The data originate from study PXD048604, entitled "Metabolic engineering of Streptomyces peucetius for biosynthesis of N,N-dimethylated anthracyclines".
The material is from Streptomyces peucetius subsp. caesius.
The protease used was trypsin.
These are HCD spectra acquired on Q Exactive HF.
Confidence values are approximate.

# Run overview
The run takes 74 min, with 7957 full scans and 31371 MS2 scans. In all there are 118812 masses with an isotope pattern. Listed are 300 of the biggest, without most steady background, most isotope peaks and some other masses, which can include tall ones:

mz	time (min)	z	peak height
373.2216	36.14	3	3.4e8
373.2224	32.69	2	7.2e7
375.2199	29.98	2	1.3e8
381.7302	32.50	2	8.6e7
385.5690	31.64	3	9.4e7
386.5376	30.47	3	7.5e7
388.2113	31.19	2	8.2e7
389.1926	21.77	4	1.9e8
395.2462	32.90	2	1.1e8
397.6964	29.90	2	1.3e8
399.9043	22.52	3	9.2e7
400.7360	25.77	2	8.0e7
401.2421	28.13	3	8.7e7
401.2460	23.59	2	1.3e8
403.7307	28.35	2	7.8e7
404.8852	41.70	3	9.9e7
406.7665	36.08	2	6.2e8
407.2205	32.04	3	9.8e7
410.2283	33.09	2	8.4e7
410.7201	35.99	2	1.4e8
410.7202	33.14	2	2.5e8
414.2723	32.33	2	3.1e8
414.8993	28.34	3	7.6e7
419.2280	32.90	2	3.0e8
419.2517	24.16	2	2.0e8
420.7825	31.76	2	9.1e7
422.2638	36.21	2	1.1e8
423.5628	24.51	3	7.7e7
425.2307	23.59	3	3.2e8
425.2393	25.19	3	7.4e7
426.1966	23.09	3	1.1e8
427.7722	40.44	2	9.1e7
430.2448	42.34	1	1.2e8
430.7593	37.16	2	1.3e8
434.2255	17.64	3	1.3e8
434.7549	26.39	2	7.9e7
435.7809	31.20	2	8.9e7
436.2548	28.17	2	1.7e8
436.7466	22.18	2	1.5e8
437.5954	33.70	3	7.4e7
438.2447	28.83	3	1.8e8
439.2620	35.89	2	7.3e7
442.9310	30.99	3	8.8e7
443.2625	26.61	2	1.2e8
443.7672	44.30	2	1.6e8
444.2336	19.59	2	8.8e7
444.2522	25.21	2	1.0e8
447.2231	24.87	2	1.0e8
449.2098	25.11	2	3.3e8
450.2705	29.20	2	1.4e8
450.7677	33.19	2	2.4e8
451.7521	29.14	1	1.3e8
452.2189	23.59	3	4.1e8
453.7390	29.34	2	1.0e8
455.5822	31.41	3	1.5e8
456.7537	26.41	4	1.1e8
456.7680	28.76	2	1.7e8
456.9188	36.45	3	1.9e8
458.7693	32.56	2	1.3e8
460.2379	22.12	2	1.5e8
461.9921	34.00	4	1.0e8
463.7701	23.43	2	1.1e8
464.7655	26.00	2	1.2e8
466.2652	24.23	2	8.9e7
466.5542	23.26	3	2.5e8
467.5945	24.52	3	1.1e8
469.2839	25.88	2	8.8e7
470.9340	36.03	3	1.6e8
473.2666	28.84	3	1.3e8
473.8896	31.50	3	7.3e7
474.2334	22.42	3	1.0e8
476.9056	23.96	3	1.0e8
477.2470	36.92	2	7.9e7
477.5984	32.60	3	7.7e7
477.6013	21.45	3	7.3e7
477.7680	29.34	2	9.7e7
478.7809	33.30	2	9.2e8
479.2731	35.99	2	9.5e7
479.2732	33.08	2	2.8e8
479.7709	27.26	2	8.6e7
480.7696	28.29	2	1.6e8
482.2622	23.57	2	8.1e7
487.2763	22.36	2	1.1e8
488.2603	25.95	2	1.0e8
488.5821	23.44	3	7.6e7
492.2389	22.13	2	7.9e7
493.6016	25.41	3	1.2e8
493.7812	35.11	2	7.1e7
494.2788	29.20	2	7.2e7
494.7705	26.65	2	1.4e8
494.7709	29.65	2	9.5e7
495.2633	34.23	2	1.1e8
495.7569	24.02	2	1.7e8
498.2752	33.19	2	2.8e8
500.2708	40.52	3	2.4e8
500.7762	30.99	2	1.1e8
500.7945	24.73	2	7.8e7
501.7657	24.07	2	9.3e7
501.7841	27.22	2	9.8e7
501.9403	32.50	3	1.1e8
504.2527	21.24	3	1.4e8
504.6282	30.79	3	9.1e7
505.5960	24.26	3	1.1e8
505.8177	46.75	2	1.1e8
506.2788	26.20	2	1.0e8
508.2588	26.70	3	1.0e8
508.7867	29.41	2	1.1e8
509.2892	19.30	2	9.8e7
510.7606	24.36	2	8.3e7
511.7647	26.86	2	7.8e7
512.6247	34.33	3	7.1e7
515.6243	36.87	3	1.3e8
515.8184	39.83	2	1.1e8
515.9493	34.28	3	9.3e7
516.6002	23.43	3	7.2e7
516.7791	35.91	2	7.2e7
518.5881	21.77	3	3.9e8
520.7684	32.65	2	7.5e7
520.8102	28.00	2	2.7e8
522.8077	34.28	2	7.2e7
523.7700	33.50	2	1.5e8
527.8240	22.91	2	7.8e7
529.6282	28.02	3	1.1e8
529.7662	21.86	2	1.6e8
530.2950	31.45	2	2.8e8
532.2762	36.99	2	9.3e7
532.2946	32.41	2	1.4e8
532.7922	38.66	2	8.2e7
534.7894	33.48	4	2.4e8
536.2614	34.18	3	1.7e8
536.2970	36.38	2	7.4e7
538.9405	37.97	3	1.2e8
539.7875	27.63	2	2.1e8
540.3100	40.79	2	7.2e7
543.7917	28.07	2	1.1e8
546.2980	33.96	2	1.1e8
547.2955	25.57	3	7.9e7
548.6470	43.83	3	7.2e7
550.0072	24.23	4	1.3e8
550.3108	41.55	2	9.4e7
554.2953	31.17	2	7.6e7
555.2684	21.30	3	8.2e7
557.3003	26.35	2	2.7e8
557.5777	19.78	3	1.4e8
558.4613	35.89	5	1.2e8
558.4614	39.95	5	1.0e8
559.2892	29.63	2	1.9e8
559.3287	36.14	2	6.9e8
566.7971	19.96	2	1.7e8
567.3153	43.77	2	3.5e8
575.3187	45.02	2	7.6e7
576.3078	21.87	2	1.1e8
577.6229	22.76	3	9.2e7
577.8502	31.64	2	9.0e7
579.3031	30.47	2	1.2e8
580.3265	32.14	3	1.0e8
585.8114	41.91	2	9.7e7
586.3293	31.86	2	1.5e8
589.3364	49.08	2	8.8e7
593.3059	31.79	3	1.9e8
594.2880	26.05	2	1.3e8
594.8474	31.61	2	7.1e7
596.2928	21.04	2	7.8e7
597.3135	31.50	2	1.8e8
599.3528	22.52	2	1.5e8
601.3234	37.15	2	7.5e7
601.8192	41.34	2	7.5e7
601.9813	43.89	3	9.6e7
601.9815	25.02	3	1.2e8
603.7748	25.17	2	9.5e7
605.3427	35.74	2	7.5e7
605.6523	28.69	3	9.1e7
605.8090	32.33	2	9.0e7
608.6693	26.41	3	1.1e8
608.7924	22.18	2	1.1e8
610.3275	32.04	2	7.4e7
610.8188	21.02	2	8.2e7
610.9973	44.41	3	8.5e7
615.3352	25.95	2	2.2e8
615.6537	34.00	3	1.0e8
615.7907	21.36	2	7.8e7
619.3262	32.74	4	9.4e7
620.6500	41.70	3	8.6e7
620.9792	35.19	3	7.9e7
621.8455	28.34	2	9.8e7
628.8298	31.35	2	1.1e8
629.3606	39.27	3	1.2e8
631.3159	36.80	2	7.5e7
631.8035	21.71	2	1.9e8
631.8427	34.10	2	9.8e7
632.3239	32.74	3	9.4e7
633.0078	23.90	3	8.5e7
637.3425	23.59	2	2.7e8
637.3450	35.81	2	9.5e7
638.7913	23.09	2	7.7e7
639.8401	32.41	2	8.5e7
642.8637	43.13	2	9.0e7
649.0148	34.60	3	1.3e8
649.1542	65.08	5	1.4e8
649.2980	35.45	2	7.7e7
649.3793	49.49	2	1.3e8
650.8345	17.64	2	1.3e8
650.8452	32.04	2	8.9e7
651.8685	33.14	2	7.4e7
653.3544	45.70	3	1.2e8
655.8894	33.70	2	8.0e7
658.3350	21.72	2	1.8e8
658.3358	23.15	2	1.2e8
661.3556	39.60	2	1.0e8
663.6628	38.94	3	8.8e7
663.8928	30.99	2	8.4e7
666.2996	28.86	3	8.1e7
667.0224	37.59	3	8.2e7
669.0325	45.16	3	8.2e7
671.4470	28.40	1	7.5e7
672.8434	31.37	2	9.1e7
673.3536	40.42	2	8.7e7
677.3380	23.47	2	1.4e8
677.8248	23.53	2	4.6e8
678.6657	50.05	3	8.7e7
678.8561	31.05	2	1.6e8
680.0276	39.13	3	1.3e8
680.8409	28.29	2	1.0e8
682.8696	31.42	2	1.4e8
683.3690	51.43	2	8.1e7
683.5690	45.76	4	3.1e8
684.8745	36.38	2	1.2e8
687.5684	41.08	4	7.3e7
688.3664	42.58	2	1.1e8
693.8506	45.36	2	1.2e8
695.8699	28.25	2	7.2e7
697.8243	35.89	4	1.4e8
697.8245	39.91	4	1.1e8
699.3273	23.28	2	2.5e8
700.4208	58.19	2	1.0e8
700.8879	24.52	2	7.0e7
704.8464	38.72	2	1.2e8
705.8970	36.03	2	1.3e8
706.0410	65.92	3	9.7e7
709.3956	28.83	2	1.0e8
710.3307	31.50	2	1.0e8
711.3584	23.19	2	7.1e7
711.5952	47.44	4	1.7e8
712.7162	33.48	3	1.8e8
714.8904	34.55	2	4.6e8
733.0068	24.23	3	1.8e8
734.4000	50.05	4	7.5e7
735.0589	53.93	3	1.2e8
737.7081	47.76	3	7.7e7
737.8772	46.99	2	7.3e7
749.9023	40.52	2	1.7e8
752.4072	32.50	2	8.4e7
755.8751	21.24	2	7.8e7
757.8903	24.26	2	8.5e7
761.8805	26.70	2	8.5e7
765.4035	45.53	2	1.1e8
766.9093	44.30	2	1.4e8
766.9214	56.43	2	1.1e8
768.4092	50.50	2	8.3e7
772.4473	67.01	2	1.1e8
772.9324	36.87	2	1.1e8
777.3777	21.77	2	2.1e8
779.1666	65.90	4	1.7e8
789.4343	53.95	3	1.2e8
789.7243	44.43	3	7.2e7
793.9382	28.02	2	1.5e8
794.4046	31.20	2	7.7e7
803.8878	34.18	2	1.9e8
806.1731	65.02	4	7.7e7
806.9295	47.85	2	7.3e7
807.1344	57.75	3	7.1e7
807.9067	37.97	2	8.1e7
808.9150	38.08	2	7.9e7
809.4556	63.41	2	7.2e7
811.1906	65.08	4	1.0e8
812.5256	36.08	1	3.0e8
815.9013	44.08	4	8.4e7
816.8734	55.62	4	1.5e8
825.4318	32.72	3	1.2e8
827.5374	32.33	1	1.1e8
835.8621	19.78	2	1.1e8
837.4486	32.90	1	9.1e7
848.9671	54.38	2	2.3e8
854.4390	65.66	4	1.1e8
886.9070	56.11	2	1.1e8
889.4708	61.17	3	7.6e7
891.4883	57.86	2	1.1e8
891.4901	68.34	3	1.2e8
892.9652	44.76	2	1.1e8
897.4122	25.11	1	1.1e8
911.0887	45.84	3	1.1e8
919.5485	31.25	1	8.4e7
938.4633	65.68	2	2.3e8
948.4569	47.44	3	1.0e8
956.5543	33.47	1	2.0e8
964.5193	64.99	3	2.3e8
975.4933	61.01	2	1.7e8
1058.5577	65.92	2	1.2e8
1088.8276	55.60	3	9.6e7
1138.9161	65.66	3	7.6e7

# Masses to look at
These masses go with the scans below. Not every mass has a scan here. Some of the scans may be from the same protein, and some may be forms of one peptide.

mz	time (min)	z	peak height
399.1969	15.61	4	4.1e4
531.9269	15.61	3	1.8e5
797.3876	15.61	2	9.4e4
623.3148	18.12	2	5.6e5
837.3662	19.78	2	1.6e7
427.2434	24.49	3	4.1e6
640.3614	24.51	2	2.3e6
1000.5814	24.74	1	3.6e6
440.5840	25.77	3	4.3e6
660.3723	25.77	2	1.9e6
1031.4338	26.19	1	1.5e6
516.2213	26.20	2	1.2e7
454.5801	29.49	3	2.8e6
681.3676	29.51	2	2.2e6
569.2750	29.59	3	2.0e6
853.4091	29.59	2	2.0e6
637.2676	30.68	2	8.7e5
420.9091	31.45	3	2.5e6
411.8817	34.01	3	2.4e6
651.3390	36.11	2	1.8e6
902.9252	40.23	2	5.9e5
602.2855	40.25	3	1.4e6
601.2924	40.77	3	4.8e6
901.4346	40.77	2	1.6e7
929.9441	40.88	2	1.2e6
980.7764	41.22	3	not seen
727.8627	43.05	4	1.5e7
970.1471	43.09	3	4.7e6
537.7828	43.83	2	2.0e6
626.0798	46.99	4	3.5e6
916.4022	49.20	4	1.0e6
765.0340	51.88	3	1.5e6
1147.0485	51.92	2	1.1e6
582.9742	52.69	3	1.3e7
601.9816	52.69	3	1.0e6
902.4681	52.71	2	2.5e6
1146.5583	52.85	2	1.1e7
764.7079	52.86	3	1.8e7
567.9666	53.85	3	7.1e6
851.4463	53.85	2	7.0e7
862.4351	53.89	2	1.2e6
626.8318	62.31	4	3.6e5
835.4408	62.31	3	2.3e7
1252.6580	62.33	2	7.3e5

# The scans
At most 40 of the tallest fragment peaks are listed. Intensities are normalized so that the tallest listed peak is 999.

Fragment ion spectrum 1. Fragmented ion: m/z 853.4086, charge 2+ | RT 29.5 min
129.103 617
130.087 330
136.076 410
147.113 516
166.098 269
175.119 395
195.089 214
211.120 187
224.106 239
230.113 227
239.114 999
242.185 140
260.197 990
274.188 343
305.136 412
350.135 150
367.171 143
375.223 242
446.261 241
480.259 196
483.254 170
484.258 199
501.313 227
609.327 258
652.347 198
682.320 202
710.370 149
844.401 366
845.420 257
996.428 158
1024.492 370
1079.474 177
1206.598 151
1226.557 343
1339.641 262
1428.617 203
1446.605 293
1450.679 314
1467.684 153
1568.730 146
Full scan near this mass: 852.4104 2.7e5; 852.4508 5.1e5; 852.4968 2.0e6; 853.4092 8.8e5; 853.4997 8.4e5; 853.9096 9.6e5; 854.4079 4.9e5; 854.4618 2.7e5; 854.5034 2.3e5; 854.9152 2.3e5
Rank 1: HTQLSDGQETYADLK
Match probability: 0.99
What each peak is:
y(1) 147.113
y(2) 260.197
y(3) 375.223
y(4) 446.261
y(5) 609.327
y(6) 710.370
y(9) 1024.492
y(11) 1226.557
y(12) 1339.641
y(13) 1467.684
y(14) 1568.730
b(2) 239.114
b(3) 367.171
b(4) 480.259
b(6) 682.320
b(9) 996.428
b(13) 1446.605
y(1)-H2O 129.103
y(1)-NH3 130.087
y(2)-H2O 242.185
y(13)-NH3 1450.679
b(10)-H2O 1079.474
b(13)-H2O 1428.617
a(2) 211.120
p-H2O++ 844.401
int. TQ 230.113
int. YAD 350.135
imm. Y 136.076

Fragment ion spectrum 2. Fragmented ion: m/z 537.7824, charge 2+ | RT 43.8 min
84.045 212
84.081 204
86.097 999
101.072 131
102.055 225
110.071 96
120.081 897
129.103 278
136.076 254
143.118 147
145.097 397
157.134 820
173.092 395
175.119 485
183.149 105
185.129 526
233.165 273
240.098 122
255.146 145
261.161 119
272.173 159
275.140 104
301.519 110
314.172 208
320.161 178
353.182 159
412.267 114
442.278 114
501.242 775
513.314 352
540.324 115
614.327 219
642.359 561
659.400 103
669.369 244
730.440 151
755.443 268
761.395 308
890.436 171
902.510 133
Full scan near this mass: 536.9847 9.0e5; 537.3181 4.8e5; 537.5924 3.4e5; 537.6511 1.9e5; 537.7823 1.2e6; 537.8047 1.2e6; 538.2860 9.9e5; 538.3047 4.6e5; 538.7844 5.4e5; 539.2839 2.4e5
Rank 1: ALEFLPNDR
Match probability: 0.99
What each peak is:
y(1) 175.119
y(4) 501.242
y(5) 614.327
y(6) 761.395
y(7) 890.436
b(2) 185.129
b(3) 314.172
a(2) 157.134
int. FL-CO 233.165
int. FL 261.161
imm. E-H2O 84.045
imm. L/I 86.097
imm. E 102.055
imm. F 120.081

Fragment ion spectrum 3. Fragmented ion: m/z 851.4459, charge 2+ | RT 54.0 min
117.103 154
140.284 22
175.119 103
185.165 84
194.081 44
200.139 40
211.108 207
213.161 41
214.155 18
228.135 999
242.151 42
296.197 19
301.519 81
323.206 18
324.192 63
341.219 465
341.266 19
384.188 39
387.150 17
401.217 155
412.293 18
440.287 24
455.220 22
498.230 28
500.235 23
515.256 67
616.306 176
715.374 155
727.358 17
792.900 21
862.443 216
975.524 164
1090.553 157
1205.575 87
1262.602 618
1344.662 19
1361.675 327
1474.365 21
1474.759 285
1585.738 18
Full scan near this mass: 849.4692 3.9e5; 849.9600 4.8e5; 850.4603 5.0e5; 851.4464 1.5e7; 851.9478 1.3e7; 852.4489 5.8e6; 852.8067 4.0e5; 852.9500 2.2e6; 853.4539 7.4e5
Rank 1: VQIVGDDLFVTNPER
Match probability: 0.50
Close rivals: VQLVGDDLFVTNPER (confidence 0.50)
These differ only by I and L, which have the same mass.
Protein: Enolase (eno, A0ABY6I711)
What each peak is, assuming the first:
y(1) 175.119
y(3) 401.217
y(4) 515.256
y(5) 616.306
y(6) 715.374
y(7) 862.443
y(8) 975.524
y(9) 1090.553
y(10) 1205.575
y(11) 1262.602
y(12) 1361.675
y(13) 1474.759
b(2) 228.135
b(3) 341.219
b(4) 440.287
b(7) 727.358
y(3)-NH3 384.188
y(4)-NH3 498.230
y(14)-H2O++ 792.900
b(2)-NH3 211.108
b(3)-H2O 323.206
b(3)-NH3 324.192
a(2) 200.139
a(4) 412.293
int. IV-CO 185.165
int. IV 213.161
int. QI-CO 214.155
int. QI 242.151
int. VGDD 387.150

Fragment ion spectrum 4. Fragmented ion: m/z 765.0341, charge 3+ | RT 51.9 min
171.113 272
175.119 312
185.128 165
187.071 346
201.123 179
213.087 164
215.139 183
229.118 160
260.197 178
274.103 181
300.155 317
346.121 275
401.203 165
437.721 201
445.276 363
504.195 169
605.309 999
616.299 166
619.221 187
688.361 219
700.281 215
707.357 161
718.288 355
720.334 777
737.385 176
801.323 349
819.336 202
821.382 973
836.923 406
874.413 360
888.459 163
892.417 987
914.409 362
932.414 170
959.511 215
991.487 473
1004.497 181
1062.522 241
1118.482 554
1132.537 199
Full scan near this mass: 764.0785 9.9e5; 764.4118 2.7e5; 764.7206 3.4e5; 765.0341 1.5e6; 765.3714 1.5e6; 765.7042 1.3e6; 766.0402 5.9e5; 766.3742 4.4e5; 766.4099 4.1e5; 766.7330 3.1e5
Rank 1: SGETEDVTIADLAVATN(+0.98)C(+57.02)GQIK
Match probability: 0.99
Protein: Enolase (eno, A0ABY6I711)
What each peak is:
y(2) 260.197
y(4) 445.276
y(5) 605.309
y(6) 720.334
y(7) 821.382
y(8) 892.417
y(9) 991.487
y(10) 1062.522
b(3) 274.103
b(5) 504.195
b(6) 619.221
b(7) 718.288
b(8) 819.336
b(9) 932.414
b(11) 1118.482
y(8)-H2O 874.413
b(7)-H2O 700.281
b(8)-H2O 801.323
b(9)-H2O 914.409
int. AV 171.113
int. IA 185.128
int. GE 187.071
int. VT 201.123
int. TI 215.139
int. DL 229.118
int. IAD 300.155
int. TIAD 401.203

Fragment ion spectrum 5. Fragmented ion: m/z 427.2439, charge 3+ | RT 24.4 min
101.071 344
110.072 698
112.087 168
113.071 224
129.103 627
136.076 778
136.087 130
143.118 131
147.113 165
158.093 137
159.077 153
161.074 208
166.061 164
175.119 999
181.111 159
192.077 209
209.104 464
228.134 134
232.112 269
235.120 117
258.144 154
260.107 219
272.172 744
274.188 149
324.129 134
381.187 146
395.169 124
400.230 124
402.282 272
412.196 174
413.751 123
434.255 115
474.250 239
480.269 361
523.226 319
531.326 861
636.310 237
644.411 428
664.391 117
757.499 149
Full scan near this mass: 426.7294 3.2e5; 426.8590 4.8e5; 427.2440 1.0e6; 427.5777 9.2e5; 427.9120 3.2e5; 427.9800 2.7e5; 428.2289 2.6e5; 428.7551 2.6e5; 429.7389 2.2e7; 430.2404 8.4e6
Rank 1: AHDAQLIEKVR
Match probability: 0.99
What each peak is:
y(1) 175.119
y(2) 274.188
y(3) 402.282
y(4) 531.326
y(5) 644.411
y(6) 757.499
b(2) 209.104
b(3) 324.129
b(4) 395.169
b(5) 523.226
b(6) 636.310
y(1)-NH3 158.093
a(2) 181.111
int. EK 258.144
imm. Q 101.071
imm. H 110.072
imm. R-NH3 112.087

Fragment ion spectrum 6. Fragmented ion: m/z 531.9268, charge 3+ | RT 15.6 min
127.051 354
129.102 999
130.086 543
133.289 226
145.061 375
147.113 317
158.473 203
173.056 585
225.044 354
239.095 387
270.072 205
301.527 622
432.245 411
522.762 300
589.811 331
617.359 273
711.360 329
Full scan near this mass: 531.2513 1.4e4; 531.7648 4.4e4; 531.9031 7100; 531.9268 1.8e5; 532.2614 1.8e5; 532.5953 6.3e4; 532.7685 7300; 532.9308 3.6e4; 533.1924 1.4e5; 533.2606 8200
Rank 1: DGDQNRYQGKGVEK
Match probability: 0.90
Protein: Enolase (eno, A0ABY6I711)
What each peak is:
y(1) 147.113
y(4) 432.245
y(6) 617.359
y(10)++ 589.811
y(12)++ 711.360
b(2) 173.056
y(1)-H2O 129.102
y(1)-NH3 130.086
b(3)-H2O 270.072
a(2) 145.061

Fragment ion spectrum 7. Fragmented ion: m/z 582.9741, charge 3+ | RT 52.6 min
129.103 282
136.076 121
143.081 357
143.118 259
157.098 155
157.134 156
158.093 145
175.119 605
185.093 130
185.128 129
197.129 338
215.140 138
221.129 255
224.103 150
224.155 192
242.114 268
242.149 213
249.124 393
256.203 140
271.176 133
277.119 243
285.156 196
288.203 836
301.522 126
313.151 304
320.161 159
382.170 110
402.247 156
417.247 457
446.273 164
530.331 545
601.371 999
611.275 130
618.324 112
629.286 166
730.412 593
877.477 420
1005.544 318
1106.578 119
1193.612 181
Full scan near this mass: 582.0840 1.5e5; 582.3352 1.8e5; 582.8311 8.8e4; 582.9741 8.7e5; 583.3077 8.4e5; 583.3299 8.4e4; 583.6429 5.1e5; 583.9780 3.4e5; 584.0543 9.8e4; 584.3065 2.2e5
Rank 1: AAVPSGASTGAFEALELR
Match probability: 0.70
Close rivals: AAVPSGASTGAFEAIELR (confidence 0.25)
These differ only by I and L, which have the same mass.
Protein: Enolase (eno, A0ABY6I711)
What each peak is, assuming the first:
y(1) 175.119
y(2) 288.203
y(3) 417.247
y(4) 530.331
y(5) 601.371
y(6) 730.412
y(7) 877.477
y(9) 1005.544
y(10) 1106.578
y(11) 1193.612
b(2) 143.081
b(3) 242.149
y(1)-NH3 158.093
y(2)-NH3 271.176
int. PS-CO 157.098
int. AL-CO 157.134
int. PS 185.093
int. AL 185.128
int. VP 197.129
int. PSG-H2O 224.103
int. PSG 242.114
int. FE-CO 249.124
int. FE 277.119
int. PSGA 313.151

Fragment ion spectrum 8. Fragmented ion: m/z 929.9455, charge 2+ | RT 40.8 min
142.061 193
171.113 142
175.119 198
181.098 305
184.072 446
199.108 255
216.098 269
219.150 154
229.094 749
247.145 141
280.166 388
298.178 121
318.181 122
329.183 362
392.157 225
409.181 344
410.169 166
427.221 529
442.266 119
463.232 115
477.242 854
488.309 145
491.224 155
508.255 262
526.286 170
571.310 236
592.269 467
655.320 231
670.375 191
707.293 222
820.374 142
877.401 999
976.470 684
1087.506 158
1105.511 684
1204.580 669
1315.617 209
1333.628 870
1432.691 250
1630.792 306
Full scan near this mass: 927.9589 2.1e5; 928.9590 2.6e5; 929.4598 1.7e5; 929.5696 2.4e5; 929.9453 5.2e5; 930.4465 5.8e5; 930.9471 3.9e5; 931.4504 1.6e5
Rank 1: (+57.02)-GNPTVEVEVGLDDGSTGR
Match probability: 0.65
Protein: Enolase (eno, A0ABY6I711), if the peptide is right
What each peak is:
y(1) 175.119
y(5) 477.242
y(6) 592.269
y(7) 707.293
y(8) 820.374
y(9) 877.401
y(10) 976.470
y(11) 1105.511
y(12) 1204.580
y(13) 1333.628
y(14) 1432.691
y(16) 1630.792
b(2) 229.094
y(11)-H2O 1087.506
y(13)-H2O 1315.617
b(4)-H2O 409.181
b(4)-NH3 410.169
b(5)-H2O 508.255
int. GL 171.113
int. PT-H2O 181.098
int. PT 199.108
int. PTV-H2O 280.166
int. PTV 298.178
int. PTVE 427.221
int. PTVEV 526.286

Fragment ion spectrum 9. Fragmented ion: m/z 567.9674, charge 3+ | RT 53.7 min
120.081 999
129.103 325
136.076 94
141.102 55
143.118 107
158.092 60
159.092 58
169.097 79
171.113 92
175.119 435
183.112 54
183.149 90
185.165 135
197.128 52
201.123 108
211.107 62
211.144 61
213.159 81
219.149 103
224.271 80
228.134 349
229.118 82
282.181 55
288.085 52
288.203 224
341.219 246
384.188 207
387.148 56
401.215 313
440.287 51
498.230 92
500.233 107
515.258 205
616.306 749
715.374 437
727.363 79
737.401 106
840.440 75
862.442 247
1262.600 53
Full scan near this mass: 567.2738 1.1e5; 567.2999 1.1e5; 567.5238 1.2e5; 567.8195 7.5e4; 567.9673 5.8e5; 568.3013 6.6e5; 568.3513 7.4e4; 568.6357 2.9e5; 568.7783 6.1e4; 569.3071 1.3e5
Rank 1: VQIVGDDLFVTNPER
Match probability: 0.50
Close rivals: VQLVGDDLFVTNPER (confidence 0.50)
These differ only by I and L, which have the same mass.
Protein: Enolase (eno, A0ABY6I711)
What each peak is, assuming the first:
y(1) 175.119
y(3) 401.215
y(4) 515.258
y(5) 616.306
y(6) 715.374
y(7) 862.442
y(11) 1262.600
b(2) 228.134
b(3) 341.219
b(4) 440.287
b(7) 727.363
b(8) 840.440
y(1)-NH3 158.092
y(3)-NH3 384.188
y(4)-NH3 498.230
b(2)-NH3 211.107
int. VT-H2O 183.112
int. IV-CO 185.165
int. VT 201.123
int. IV 213.159
int. DL 229.118
int. GDD 288.085
int. VGDD 387.148
imm. F 120.081

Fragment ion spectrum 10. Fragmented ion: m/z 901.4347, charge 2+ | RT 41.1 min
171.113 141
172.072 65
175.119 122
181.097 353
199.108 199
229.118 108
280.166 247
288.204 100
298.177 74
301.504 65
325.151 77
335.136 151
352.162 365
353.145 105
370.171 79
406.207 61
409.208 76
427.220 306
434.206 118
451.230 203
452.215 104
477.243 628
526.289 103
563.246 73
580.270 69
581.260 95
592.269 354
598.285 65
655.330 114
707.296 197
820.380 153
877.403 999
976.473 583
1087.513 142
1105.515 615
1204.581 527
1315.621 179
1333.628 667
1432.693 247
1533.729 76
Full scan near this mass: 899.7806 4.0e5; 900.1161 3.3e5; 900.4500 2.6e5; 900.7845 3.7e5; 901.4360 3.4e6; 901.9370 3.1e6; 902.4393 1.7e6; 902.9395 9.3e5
Rank 1: GNPTVEVEVGLDDGSTGR
Match probability: 0.99
Protein: Enolase (eno, A0ABY6I711)
What each peak is:
y(1) 175.119
y(5) 477.243
y(6) 592.269
y(7) 707.296
y(8) 820.380
y(9) 877.403
y(10) 976.473
y(11) 1105.515
y(12) 1204.581
y(13) 1333.628
y(14) 1432.693
y(15) 1533.729
b(2) 172.072
b(4) 370.171
b(6) 598.285
y(11)-H2O 1087.513
y(13)-H2O 1315.621
b(4)-H2O 352.162
b(4)-NH3 353.145
b(5)-H2O 451.230
b(5)-NH3 452.215
b(6)-H2O 580.270
b(6)-NH3 581.260
int. GL 171.113
int. PT-H2O 181.097
int. PT 199.108
int. VE 229.118
int. PTV-H2O 280.166
int. PTV 298.177
int. PTVE 427.220
int. PTVEV 526.289
int. PTVEVE 655.330

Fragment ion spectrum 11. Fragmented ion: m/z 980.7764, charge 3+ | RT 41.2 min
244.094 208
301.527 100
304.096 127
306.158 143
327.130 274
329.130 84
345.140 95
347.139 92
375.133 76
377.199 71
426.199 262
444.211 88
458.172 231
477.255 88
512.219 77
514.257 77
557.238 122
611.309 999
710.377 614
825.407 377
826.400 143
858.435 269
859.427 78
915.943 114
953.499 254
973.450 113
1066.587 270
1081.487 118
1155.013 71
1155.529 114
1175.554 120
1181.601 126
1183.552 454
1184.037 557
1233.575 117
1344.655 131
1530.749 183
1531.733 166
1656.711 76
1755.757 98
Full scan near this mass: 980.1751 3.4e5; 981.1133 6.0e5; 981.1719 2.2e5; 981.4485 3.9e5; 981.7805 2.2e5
Rank 1: MN(+0.98)GATVGFTDDDGKGEYDIKDVPHAMR
Match probability: 0.95
Protein: Ig-like domain-containing protein (OGH68_23120, A0ABY6IAQ6)
What each peak is:
y(2) 306.158
y(3) 377.199
y(4) 514.257
y(5) 611.309
y(6) 710.377
y(7) 825.407
y(8) 953.499
y(8)++ 477.255
y(9) 1066.587
y(10) 1181.601
y(11) 1344.655
y(13) 1530.749
y(15)++ 858.435
y(16)++ 915.943
y(17)++ 973.450
y(19)++ 1081.487
y(20)++ 1155.013
y(21)++ 1183.552
b(3) 304.096
b(4) 375.133
b(5)-H2O 458.172
b(6)-H2O 557.238
a(4) 347.139
int. N(+0.98)GA 244.094
int. N(+0.98)GAT 345.140

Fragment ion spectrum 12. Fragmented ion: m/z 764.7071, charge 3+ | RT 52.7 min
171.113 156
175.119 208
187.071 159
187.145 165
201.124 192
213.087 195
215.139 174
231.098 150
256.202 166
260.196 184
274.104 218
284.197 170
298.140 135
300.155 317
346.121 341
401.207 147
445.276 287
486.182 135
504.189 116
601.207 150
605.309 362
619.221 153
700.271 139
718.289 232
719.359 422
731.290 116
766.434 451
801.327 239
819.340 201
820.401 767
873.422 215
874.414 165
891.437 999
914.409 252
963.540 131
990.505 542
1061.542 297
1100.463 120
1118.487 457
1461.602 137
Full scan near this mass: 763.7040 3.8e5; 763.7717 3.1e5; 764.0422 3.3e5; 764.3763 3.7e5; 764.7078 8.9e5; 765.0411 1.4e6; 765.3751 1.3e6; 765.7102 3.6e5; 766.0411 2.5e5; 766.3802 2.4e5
Against scan 4, the neutral mass is about 0.98 Da lighter. Shared peaks include scan 4's b(5), b(6), b(7), b(8), b(11), y(2), y(4) and y(5). Moved by the same mass: scan 4's y(6) to 719.359, y(7) to 820.401, y(8) to 891.437, y(9) to 990.505, y(10) to 1061.542.
Rank 1: SGETEDVTIADLAVATNC(+57.02)GQIK
Match probability: 0.99
Protein: Enolase (eno, A0ABY6I711)
What each peak is:
y(2) 260.196
y(4) 445.276
y(5) 605.309
y(6) 719.359
y(7) 820.401
y(8) 891.437
y(9) 990.505
y(10) 1061.542
b(3) 274.104
b(5) 504.189
b(6) 619.221
b(7) 718.289
b(8) 819.340
b(11) 1118.487
y(8)-H2O 873.422
y(8)-NH3 874.414
b(5)-H2O 486.182
b(6)-H2O 601.207
b(8)-H2O 801.327
b(9)-H2O 914.409
int. AV 171.113
int. GE 187.071
int. TI-CO 187.145
int. VT 201.124
int. ET-H2O 213.087
int. TI 215.139
int. ET 231.098
int. LAV 284.197
int. IAD 300.155
int. C(+57.02)GQ 346.121
int. TIAD 401.207

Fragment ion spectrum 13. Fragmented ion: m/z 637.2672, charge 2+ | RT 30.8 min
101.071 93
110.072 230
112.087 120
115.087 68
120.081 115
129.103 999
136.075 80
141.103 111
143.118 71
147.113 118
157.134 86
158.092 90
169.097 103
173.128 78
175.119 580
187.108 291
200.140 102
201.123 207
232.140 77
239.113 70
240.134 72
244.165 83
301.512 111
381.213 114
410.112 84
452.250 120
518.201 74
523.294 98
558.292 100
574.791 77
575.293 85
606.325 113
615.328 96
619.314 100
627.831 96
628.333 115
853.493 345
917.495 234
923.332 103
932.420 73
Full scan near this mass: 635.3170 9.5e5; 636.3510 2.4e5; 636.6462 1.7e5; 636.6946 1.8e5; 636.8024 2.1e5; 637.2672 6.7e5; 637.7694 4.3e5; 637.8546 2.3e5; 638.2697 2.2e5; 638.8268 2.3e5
Rank 1: unknown

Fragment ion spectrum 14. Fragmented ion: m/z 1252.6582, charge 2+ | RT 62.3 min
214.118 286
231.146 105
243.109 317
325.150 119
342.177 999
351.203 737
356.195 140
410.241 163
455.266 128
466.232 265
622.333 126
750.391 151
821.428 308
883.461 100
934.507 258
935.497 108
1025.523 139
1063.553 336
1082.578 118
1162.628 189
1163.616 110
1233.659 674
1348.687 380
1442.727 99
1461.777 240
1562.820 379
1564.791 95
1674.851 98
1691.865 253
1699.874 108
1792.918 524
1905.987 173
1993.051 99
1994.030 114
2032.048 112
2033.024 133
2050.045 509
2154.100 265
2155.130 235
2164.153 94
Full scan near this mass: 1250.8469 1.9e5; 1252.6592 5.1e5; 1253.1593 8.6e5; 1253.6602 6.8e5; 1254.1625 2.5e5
Rank 1: VNQIGSLTETLDAVELAQRN(+0.98)GFK
Match probability: 0.98
Protein: Enolase (eno, A0ABY6I711)
What each peak is:
y(3) 351.203
y(4) 466.232
y(5) 622.333
y(6) 750.391
y(7) 821.428
y(8) 934.507
y(9) 1063.553
y(10) 1162.628
y(11) 1233.659
y(12) 1348.687
y(13) 1461.777
y(14) 1562.820
y(15) 1691.865
y(16) 1792.918
y(17) 1905.987
y(18) 1993.051
y(19) 2050.045
y(19)++ 1025.523
b(2) 214.118
b(3) 342.177
b(4) 455.266
b(20) 2154.100
y(15)-NH3 1674.851
y(19)-H2O 2032.048
y(19)-NH3 2033.024
b(3)-NH3 325.150
int. NQ 243.109
int. NQI 356.195

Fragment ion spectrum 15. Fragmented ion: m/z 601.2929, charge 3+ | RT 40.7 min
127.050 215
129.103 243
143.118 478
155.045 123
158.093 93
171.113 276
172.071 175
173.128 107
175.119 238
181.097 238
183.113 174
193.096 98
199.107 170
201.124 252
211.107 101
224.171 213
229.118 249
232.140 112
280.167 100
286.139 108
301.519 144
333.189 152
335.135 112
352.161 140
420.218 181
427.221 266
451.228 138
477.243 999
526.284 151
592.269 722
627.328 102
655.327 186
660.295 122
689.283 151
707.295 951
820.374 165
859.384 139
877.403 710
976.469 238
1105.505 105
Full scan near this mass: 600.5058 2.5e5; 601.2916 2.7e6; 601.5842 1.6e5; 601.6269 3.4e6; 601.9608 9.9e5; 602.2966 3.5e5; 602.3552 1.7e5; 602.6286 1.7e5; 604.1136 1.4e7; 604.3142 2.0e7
Same neutral mass as scan 10, in a different charge state and at about the same time. Recurring here: that scan's y(1), y(5), y(6), y(7), y(8), y(9), y(10) and y(11).
Rank 1: GNPTVEVEVGLDDGSTGR
Match probability: 0.99
Protein: Enolase (eno, A0ABY6I711)
What each peak is:
y(1) 175.119
y(2) 232.140
y(3) 333.189
y(4) 420.218
y(5) 477.243
y(6) 592.269
y(7) 707.295
y(8) 820.374
y(9) 877.403
y(10) 976.469
y(11) 1105.505
b(2) 172.071
y(1)-NH3 158.093
y(7)-H2O 689.283
y(9)-H2O 859.384
b(2)-NH3 155.045
b(4)-H2O 352.161
b(5)-H2O 451.228
int. GL-CO 143.118
int. GL 171.113
int. TV-CO 173.128
int. PT-H2O 181.097
int. TV-H2O 183.113
int. PT 199.107
int. TV 201.124
int. VE-H2O 211.107
int. VE 229.118
int. EVG 286.139
int. PTVE 427.221
int. PTVEV 526.284
int. PTVEVE 655.327

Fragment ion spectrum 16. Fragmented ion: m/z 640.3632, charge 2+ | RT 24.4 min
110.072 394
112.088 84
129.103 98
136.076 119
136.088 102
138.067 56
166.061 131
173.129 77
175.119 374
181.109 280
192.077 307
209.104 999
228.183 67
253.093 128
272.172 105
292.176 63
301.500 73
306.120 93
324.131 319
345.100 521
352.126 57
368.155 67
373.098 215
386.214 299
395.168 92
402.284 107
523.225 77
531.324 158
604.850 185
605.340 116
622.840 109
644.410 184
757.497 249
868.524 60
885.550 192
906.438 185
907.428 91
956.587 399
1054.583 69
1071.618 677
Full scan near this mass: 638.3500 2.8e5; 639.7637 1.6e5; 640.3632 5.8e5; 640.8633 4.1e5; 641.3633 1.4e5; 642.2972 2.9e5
Same neutral mass as scan 5, at another charge and at about the same time. Shared peaks include that scan's b(3), b(4), b(5), y(1), y(3), y(4), y(5) and y(6).
Rank 1: AHDAQLIEKVR
Match probability: 0.99
What each peak is:
y(1) 175.119
y(3) 402.284
y(4) 531.324
y(5) 644.410
y(6) 757.497
y(7) 885.550
y(8) 956.587
y(9) 1071.618
y(10)++ 604.850
b(2) 209.104
b(3) 324.131
b(4) 395.168
b(5) 523.225
y(7)-NH3 868.524
y(9)-NH3 1054.583
b(3)-H2O 306.120
a(2) 181.109
int. HD 253.093
imm. H 110.072
imm. R-NH3 112.088

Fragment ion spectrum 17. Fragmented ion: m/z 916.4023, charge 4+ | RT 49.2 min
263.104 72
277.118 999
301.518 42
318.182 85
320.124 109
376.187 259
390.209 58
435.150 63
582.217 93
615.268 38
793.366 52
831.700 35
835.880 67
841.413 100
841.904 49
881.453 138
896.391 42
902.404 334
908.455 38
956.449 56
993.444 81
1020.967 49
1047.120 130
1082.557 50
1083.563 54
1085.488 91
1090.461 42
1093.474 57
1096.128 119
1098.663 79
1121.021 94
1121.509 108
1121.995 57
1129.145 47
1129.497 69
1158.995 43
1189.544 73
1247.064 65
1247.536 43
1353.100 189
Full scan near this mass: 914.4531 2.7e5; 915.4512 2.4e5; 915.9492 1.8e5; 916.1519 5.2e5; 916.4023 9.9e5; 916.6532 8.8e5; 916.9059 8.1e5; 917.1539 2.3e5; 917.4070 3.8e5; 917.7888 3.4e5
Rank 1: FEVFGDFDPDDHAEETEQRWGGTDAYKESQR as its M+1 isotope
Match probability: 0.90
What each peak is:
y(3) 390.209
y(7) 881.453
y(14)++ 841.413
y(16)++ 956.449
y(17)++ 1020.967
y(18)++ 1085.488
y(19)++ 1121.021
y(20)++ 1189.544
y(20)+++ 793.366
y(21)++ 1247.064
y(21)+++ 831.700
y(23)++ 1353.100
y(23)+++ 902.404
y(27)+++ 1047.120
y(28)+++ 1096.128
y(29)+++ 1129.145
b(2) 277.118
b(3) 376.187
int. DF 263.104
int. FGD 320.124
int. GDFD 435.150

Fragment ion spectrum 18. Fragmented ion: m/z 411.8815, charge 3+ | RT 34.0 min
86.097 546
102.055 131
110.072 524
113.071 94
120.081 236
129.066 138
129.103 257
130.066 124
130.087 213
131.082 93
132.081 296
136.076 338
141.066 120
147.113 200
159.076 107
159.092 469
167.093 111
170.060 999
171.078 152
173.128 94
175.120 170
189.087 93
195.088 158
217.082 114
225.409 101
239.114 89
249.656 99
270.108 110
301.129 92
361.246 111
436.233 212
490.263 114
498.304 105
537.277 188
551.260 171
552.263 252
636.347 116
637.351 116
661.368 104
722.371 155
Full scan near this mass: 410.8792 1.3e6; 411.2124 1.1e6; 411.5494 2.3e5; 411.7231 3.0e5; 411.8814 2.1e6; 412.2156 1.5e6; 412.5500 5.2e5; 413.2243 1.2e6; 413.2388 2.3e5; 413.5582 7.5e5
Rank 1: WGTEVYHTLK
Match probability: 0.90
Protein: Enolase (eno, A0ABY6I711)
What each peak is:
y(1) 147.113
y(3) 361.246
y(4) 498.304
y(4)++ 249.656
y(5) 661.368
y(1)-H2O 129.103
y(1)-NH3 130.087
y(7)-H2O++ 436.233
imm. L/I 86.097
imm. E 102.055
imm. H 110.072
imm. Y 136.076
imm. W 159.092

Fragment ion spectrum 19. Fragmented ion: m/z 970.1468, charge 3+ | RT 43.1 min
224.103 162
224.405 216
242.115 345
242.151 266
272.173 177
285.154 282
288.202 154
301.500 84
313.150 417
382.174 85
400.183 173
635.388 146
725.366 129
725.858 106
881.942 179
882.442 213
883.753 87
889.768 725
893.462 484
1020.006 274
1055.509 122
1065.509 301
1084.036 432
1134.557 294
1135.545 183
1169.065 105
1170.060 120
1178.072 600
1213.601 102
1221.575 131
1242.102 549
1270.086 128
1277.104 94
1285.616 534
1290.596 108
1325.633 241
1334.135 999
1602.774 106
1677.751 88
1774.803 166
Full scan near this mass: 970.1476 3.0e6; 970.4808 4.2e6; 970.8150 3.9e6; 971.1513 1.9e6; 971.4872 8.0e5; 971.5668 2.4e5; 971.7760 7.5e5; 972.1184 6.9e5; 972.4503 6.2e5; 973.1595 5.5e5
Rank 1: AAVPSGASTGAFEALELRDGDQNRYQGK
Match probability: 0.90
Protein: Enolase (eno, A0ABY6I711)
What each peak is:
y(7) 893.462
y(9) 1065.509
y(12)++ 725.366
y(15)++ 881.942
y(17)++ 1020.006
y(19)++ 1084.036
y(20)++ 1134.557
y(21)++ 1178.072
y(22)++ 1213.601
y(23)++ 1242.102
y(24)++ 1285.616
y(25)++ 1334.135
y(25)+++ 889.768
b(3) 242.151
y(21)-H2O++ 1169.065
y(24)-NH3++ 1277.104
y(25)-NH3++ 1325.633
int. PSG-H2O 224.103
int. PSG 242.115
int. PSGA 313.150
int. PSGAS 400.183
y(15)++ isotope 882.442

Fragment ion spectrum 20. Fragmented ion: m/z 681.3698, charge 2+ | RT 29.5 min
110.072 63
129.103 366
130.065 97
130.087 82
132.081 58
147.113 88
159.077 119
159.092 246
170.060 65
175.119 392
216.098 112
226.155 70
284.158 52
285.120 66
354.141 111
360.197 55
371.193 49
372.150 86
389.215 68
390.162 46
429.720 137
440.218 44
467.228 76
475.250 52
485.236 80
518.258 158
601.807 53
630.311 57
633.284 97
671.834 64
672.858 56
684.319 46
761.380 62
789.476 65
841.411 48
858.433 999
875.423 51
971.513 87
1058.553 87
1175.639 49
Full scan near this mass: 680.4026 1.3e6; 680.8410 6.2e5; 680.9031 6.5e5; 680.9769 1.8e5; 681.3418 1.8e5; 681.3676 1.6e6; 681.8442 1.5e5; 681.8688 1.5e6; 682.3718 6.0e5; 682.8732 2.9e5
Rank 1: WGTEVYHTLKK
Match probability: 0.90
Protein: Enolase (eno, A0ABY6I711)
What each peak is:
y(1) 147.113
y(6) 789.476
y(10) 1175.639
y(1)-H2O 129.103
y(1)-NH3 130.087
p-NH3++ 672.858
imm. H 110.072
imm. W 159.092

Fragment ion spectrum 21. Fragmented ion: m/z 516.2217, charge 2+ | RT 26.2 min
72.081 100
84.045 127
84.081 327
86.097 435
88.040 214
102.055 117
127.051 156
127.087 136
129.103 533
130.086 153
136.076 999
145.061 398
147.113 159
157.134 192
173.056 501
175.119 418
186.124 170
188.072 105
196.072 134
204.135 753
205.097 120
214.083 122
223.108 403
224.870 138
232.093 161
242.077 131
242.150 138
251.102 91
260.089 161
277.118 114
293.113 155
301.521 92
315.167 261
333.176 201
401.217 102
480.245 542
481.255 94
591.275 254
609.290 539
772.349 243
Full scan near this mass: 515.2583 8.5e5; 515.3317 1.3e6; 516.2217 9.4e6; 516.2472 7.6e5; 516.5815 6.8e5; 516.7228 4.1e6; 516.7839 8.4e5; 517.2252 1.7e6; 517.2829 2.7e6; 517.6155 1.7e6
Rank 1: DGSYEFEGK
Match probability: 0.99
Protein: Enolase (eno, A0ABY6I711)
What each peak is:
y(1) 147.113
y(2) 204.135
y(3) 333.176
y(4) 480.245
y(5) 609.290
y(6) 772.349
b(2) 173.056
b(3) 260.089
y(1)-H2O 129.103
y(1)-NH3 130.086
y(2)-H2O 186.124
y(3)-H2O 315.167
y(5)-H2O 591.275
b(3)-H2O 242.077
a(1) 88.040
a(2) 145.061
a(3) 232.093
int. SY-CO 223.108
int. SY 251.102
int. EF 277.118
int. YE 293.113
imm. E-H2O 84.045
imm. K-NH3 84.081
imm. E 102.055
imm. Y 136.076

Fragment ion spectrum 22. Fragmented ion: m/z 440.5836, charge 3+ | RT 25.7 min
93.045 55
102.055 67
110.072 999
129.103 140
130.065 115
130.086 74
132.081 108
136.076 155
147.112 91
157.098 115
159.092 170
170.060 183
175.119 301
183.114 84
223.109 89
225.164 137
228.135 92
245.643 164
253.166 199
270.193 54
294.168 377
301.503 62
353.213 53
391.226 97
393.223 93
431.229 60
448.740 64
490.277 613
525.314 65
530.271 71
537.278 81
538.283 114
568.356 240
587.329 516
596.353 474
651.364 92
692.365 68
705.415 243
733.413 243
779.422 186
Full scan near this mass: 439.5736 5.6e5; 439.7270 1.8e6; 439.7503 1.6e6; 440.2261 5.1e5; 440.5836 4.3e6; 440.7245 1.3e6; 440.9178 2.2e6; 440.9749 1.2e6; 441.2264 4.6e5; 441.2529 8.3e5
Rank 1: IRPSAAHPPFAR
Match probability: 0.99
What each peak is:
y(1) 175.119
y(3) 393.223
y(4) 490.277
y(4)++ 245.643
y(5) 587.329
y(5)++ 294.168
b(2) 270.193
b(5) 525.314
b(6) 596.353
b(7) 733.413
b(2)-NH3 253.166
a(6) 568.356
a(7) 705.415
imm. H 110.072

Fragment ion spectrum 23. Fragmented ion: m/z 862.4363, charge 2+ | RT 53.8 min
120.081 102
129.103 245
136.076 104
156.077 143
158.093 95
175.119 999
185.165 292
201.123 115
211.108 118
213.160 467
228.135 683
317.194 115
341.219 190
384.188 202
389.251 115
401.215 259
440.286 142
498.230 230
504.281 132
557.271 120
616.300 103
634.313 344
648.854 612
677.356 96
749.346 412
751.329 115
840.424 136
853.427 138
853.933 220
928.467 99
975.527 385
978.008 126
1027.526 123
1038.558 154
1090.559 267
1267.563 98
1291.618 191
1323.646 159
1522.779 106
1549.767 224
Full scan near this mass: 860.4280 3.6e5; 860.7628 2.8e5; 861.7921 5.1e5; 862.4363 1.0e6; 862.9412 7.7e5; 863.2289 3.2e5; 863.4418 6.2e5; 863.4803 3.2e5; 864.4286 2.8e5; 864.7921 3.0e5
Rank 1: VQLVGDDLFVTNPER, carrying a sodium ion in place of a proton (+21.982 Da) at an undetermined site
Match probability: 0.65
Close rivals: VQIVGDDLFVTNPER, carrying a sodium ion in place of a proton (+21.982 Da) at an undetermined site (confidence 0.25)
These differ only by I and L, which have the same mass.
Protein: Enolase (eno, A0ABY6I711)
What each peak is, assuming the first:
y(1) 175.119
y(3) 401.215
y(5) 616.300
y(8) 975.527
y(9) 1090.559
b(2) 228.135
b(3) 341.219
b(4) 440.286
b(6) 634.313
b(7) 749.346
b(12) 1323.646
b(14) 1549.767
y(1)-NH3 158.093
y(3)-NH3 384.188
y(4)-NH3 498.230
y(11)-NH3 1267.563
b(2)-NH3 211.108
p-H2O++ 853.427
p-NH3++ 853.933
int. LV-CO 185.165
int. VT 201.123
int. LV 213.160
imm. F 120.081

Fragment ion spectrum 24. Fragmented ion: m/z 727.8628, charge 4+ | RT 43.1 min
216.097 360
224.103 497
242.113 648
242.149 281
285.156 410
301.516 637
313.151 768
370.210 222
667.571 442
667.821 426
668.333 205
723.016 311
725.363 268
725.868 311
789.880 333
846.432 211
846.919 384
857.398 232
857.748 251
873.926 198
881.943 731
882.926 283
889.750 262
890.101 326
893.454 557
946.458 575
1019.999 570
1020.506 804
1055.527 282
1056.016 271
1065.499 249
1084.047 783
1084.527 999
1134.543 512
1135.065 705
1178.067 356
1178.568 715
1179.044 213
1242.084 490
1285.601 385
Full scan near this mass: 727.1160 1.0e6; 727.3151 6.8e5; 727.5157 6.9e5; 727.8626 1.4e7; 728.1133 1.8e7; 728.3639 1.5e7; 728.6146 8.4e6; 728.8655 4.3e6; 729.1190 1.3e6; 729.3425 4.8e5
Same neutral mass as scan 19, at another charge and at about the same time. The peaks in common include that scan's y(15)++, y(17)++, y(19)++, y(20)++, y(21)++, y(23)++, y(24)++ and y(25)+++.
Rank 1: AAVPSGASTGAFEALELRDGDQNRYQGK
Match probability: 0.99
Protein: Enolase (eno, A0ABY6I711)
What each peak is:
y(7) 893.454
y(9) 1065.499
y(12)++ 725.363
y(13)++ 789.880
y(14)++ 846.432
y(15)++ 881.943
y(16)++ 946.458
y(17)++ 1019.999
y(18)++ 1055.527
y(19)++ 1084.047
y(19)+++ 723.016
y(20)++ 1134.543
y(21)++ 1178.067
y(23)++ 1242.084
y(24)++ 1285.601
y(24)+++ 857.398
y(25)+++ 889.750
y(25)++++ 667.571
b(3) 242.149
int. SGA 216.097
int. PSG-H2O 224.103
int. PSG 242.113
int. PSGA 313.151
y(25)++++ isotope 667.821
y(12)++ isotope 725.868
y(17)++ isotope 1020.506
y(21)++ isotope 1178.568

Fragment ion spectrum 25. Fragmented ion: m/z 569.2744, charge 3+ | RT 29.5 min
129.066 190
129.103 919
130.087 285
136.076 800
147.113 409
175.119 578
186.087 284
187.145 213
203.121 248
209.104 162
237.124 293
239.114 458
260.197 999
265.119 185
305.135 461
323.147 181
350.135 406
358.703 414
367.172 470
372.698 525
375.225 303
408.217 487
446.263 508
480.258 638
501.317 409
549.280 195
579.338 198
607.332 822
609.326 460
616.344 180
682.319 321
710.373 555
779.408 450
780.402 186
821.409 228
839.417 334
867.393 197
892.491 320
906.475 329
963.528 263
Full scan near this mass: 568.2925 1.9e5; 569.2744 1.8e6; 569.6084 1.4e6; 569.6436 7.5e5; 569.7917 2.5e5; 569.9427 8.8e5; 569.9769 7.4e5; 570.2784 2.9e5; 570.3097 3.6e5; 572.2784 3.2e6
Same neutral mass as scan 1, in a different charge state and at about the same time. Shared peaks include scan 1's b(4), b(6), y(1), y(2), y(3), y(4), y(5) and y(6).
Rank 1: HTQLSDGQETYADLK
Match probability: 0.99
What each peak is:
y(1) 147.113
y(2) 260.197
y(3) 375.225
y(4) 446.263
y(5) 609.326
y(6) 710.373
y(7) 839.417
b(2) 239.114
b(3) 367.172
b(4) 480.258
b(6) 682.319
b(8) 867.393
y(1)-H2O 129.103
y(1)-NH3 130.087
y(7)-H2O 821.409
b(5)-H2O 549.280
int. GQ 186.087
int. TY-CO 237.124
int. TY 265.119
int. YAD 350.135
imm. Y 136.076

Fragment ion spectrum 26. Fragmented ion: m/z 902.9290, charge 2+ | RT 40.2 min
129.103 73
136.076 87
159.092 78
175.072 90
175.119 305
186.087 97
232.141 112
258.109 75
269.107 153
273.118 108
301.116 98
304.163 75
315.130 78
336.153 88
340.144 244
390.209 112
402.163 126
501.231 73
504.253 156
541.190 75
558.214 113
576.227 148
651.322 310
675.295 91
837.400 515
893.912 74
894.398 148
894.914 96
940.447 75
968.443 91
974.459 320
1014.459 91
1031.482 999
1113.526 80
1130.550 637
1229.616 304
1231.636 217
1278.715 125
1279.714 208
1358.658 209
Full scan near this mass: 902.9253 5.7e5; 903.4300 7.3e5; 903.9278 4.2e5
Rank 1: SSSGQEVVGHWFNSQR
Match probability: 0.90
Protein: Ig-like domain-containing protein (OGH68_23120, A0ABY6IAQ6)
What each peak is:
y(1) 175.119
y(3) 390.209
y(4) 504.253
y(5) 651.322
y(6) 837.400
y(7) 974.459
y(8) 1031.482
y(9) 1130.550
y(10) 1229.616
y(11) 1358.658
b(2) 175.072
b(6) 576.227
b(7) 675.295
b(10) 968.443
y(8)-NH3 1014.459
y(9)-NH3 1113.526
b(4)-H2O 301.116
b(6)-H2O 558.214
a(10) 940.447
p-H2O++ 893.912
int. GQ 186.087
int. QE 258.109
int. SGQ 273.118
int. GQE 315.130
int. SGQE 402.163
imm. W 159.092

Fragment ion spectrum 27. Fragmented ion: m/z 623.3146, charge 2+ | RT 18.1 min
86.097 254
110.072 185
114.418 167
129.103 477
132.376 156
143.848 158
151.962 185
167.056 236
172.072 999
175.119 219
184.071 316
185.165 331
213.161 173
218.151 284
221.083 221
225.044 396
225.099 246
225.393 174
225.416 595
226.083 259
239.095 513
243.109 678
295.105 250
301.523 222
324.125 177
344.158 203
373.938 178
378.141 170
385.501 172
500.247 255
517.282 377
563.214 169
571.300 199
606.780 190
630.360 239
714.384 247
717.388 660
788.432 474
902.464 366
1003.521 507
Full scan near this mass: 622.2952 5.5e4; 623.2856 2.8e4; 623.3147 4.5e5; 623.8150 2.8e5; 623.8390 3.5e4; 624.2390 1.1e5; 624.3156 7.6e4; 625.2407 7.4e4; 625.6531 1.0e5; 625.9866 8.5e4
Rank 1: NGATNASINNAAK
Match probability: 0.99
Protein: Ig-like domain-containing protein (OGH68_23120, A0ABY6IAQ6)
What each peak is:
y(2) 218.151
y(6) 630.360
y(7) 717.388
y(8) 788.432
y(10) 1003.521
b(2) 172.072
b(3) 243.109
b(4) 344.158
y(1)-H2O 129.103
y(5)-NH3 500.247
b(3)-H2O 225.099
b(3)-NH3 226.083
imm. L/I 86.097

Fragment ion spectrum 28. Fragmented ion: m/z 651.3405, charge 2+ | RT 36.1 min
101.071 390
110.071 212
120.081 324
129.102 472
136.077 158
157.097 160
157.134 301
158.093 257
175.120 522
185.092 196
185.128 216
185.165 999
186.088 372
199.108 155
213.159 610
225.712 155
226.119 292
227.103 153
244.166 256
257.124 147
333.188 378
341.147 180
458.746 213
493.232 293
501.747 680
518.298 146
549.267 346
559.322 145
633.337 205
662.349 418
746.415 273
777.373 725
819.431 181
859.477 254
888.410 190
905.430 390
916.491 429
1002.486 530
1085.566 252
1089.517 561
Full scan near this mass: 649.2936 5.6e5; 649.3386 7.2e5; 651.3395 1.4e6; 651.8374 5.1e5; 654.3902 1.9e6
Rank 1: IVSPQDLTDSAR
Match probability: 0.99
What each peak is:
y(1) 175.120
y(3) 333.188
y(5) 549.267
y(6) 662.349
y(7) 777.373
y(8) 905.430
y(9) 1002.486
y(9)++ 501.747
y(10) 1089.517
b(2) 213.159
y(1)-NH3 158.093
y(8)-NH3 888.410
y(9)-NH3++ 493.232
a(2) 185.165
int. SP-CO 157.097
int. SP 185.092
int. PQ 226.119
int. PQD 341.147
imm. Q 101.071

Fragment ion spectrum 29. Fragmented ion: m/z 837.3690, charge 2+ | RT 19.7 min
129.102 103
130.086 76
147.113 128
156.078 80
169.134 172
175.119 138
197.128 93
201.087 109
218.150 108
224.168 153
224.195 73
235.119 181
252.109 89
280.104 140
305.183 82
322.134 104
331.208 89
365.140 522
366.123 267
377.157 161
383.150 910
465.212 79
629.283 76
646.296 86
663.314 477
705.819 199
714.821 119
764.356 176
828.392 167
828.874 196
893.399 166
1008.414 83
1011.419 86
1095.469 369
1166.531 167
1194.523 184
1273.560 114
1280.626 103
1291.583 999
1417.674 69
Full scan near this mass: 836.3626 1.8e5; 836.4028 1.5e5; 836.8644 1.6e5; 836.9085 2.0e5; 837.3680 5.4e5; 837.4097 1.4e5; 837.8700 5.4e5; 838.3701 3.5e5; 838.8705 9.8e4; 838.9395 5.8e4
Rank 1: MNHPVSDETPTC(+57.02)SAK
Match probability: 0.99
What each peak is:
y(1) 147.113
y(2) 218.150
y(3) 305.183
y(4) 465.212
y(6) 663.314
y(7) 764.356
y(8) 893.399
y(10) 1095.469
y(11) 1194.523
y(12) 1291.583
y(12)++ 646.296
y(13)++ 714.821
b(3) 383.150
b(9) 1011.419
y(1)-H2O 129.102
y(1)-NH3 130.086
y(12)-H2O 1273.560
y(13)-H2O++ 705.819
b(3)-H2O 365.140
b(3)-NH3 366.123
int. PV-CO 169.134
int. PV 197.128
int. HP 235.119
int. NH 252.109

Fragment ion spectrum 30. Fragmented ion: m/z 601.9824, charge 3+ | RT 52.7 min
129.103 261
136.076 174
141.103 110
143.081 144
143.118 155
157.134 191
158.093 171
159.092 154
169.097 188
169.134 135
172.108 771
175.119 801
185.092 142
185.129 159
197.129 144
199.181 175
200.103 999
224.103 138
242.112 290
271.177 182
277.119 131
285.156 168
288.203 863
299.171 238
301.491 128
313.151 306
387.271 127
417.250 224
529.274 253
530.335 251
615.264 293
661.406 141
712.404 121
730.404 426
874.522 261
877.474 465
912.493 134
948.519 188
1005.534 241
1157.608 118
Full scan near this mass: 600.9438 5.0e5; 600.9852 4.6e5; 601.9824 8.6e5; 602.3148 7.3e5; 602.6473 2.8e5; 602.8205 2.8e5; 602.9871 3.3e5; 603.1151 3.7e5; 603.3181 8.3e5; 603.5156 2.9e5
Rank 1: (+57.02)-AAVPSGASTGAFEALELR
Match probability: 0.50
Close rivals: (+57.02)-AAVPSGASTGAFEAIELR (confidence 0.20)
These differ only by I and L, which have the same mass.
Protein: Enolase (eno, A0ABY6I711), if the peptide is right
What each peak is, assuming the first:
y(1) 175.119
y(2) 288.203
y(3) 417.250
y(4) 530.335
y(6) 730.404
y(7) 877.474
y(8) 948.519
y(9) 1005.534
b(2) 200.103
b(3) 299.171
y(1)-NH3 158.093
y(6)-H2O 712.404
a(2) 172.108
a(3) 271.177
int. AL-CO 157.134
int. VP-CO 169.134
int. PS 185.092
int. AL 185.129
int. VP 197.129
int. PSG-H2O 224.103
int. PSG 242.112
int. FE 277.119
int. PSGA 313.151

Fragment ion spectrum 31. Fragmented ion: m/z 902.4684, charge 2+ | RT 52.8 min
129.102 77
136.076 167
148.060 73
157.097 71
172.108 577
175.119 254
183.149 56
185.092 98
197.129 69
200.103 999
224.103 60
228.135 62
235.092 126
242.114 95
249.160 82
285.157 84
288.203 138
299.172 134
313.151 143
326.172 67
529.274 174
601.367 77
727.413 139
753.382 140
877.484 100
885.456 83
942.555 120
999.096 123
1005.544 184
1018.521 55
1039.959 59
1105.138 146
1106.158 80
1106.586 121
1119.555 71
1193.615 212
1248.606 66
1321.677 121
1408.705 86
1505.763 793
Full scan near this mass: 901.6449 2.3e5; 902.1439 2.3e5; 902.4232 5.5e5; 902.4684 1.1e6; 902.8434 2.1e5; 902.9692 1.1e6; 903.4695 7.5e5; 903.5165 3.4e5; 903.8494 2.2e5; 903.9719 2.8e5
Rank 1: (+57.02)-AAVPSGASTGAFEALELR
Match probability: 0.50
Close rivals: (+57.02)-AAVPSGASTGAFEAIELR (confidence 0.20)
These differ only by I and L, which have the same mass.
Protein: Enolase (eno, A0ABY6I711), if the peptide is right
What each peak is, assuming the first:
y(1) 175.119
y(2) 288.203
y(5) 601.367
y(7) 877.484
y(9) 1005.544
y(10) 1106.586
y(11) 1193.615
y(13) 1321.677
y(14) 1408.705
y(15) 1505.763
y(15)++ 753.382
b(2) 200.103
b(3) 299.172
a(2) 172.108
int. PS-CO 157.097
int. PS 185.092
int. VP 197.129
int. PSG-H2O 224.103
int. PSG 242.114
int. PSGA 313.151

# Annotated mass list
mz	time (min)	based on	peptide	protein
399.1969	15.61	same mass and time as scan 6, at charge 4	DGDQNRYQGKGVEK	eno
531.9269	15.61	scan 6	DGDQNRYQGKGVEK	eno
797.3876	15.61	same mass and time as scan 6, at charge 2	DGDQNRYQGKGVEK	eno
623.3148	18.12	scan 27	NGATNASINNAAK	Ig-like domain-containing protein (A0ABY6IAQ6)
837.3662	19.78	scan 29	MNHPVSDETPTC(+57.02)SAK	-
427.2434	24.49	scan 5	AHDAQLIEKVR	-
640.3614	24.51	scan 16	AHDAQLIEKVR	-
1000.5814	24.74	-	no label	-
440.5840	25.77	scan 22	IRPSAAHPPFAR	-
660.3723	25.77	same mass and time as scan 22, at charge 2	IRPSAAHPPFAR	-
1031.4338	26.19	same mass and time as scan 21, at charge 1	DGSYEFEGK	eno
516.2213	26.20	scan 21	DGSYEFEGK	eno
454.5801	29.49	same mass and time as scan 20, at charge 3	WGTEVYHTLKK	eno
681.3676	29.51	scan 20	WGTEVYHTLKK	eno
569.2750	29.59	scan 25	HTQLSDGQETYADLK	-
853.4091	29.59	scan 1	HTQLSDGQETYADLK	-
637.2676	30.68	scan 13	no label	-
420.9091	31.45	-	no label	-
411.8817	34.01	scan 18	WGTEVYHTLK	eno
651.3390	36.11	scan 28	IVSPQDLTDSAR	-
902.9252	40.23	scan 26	SSSGQEVVGHWFNSQR	Ig-like domain-containing protein (A0ABY6IAQ6)
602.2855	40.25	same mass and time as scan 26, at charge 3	SSSGQEVVGHWFNSQR	Ig-like domain-containing protein (A0ABY6IAQ6)
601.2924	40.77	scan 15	GNPTVEVEVGLDDGSTGR	eno
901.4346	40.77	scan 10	GNPTVEVEVGLDDGSTGR	eno
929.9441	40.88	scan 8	(+57.02)-GNPTVEVEVGLDDGSTGR (uncertain)	eno, if the peptide is right
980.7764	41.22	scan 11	MN(+0.98)GATVGFTDDDGKGEYDIKDVPHAMR	Ig-like domain-containing protein (A0ABY6IAQ6)
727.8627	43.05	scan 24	AAVPSGASTGAFEALELRDGDQNRYQGK	eno
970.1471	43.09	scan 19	AAVPSGASTGAFEALELRDGDQNRYQGK	eno
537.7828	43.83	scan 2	ALEFLPNDR	-
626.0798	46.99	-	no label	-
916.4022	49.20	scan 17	FEVFGDFDPDDHAEETEQRWGGTDAYKESQR as its M+1 isotope	-
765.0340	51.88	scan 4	SGETEDVTIADLAVATN(+0.98)C(+57.02)GQIK	eno
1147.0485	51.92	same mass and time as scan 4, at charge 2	SGETEDVTIADLAVATN(+0.98)C(+57.02)GQIK	eno
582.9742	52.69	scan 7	AAVPSGASTGAFEALELR (I or L uncertain)	eno
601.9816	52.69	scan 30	(+57.02)-AAVPSGASTGAFEALELR (uncertain)	eno, if the peptide is right
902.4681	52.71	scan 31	(+57.02)-AAVPSGASTGAFEALELR (uncertain)	eno, if the peptide is right
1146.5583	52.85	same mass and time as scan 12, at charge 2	SGETEDVTIADLAVATNC(+57.02)GQIK	eno
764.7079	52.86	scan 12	SGETEDVTIADLAVATNC(+57.02)GQIK	eno
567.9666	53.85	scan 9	VQIVGDDLFVTNPER (I or L uncertain)	eno
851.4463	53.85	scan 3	VQIVGDDLFVTNPER (I or L uncertain)	eno
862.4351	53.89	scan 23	VQLVGDDLFVTNPER + a sodium ion in place of a proton (+21.982 Da) (site open) (I or L uncertain)	eno
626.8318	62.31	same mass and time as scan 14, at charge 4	VNQIGSLTETLDAVELAQRN(+0.98)GFK	eno
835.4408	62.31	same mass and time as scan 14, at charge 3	VNQIGSLTETLDAVELAQRN(+0.98)GFK	eno
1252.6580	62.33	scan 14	VNQIGSLTETLDAVELAQRN(+0.98)GFK	eno

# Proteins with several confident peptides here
- Scans 3, 4, 6, 7, 9, 10, 12, 14, 15, 18, 19, 20, 21, 23 and 24: 11 peptides of Enolase (eno, A0ABY6I711). These scans cover residues 19-68, 183-193, 253-261, 307-321, 338-360 and 367-388 of its 430 residues. Scans 8, 30 and 31 may belong here too.
- Scans 11, 26 and 27: 3 peptides of Ig-like domain-containing protein (OGH68_23120, A0ABY6IAQ6). These scans cover residues 71-83, 196-211 and 307-333 of its 422 residues.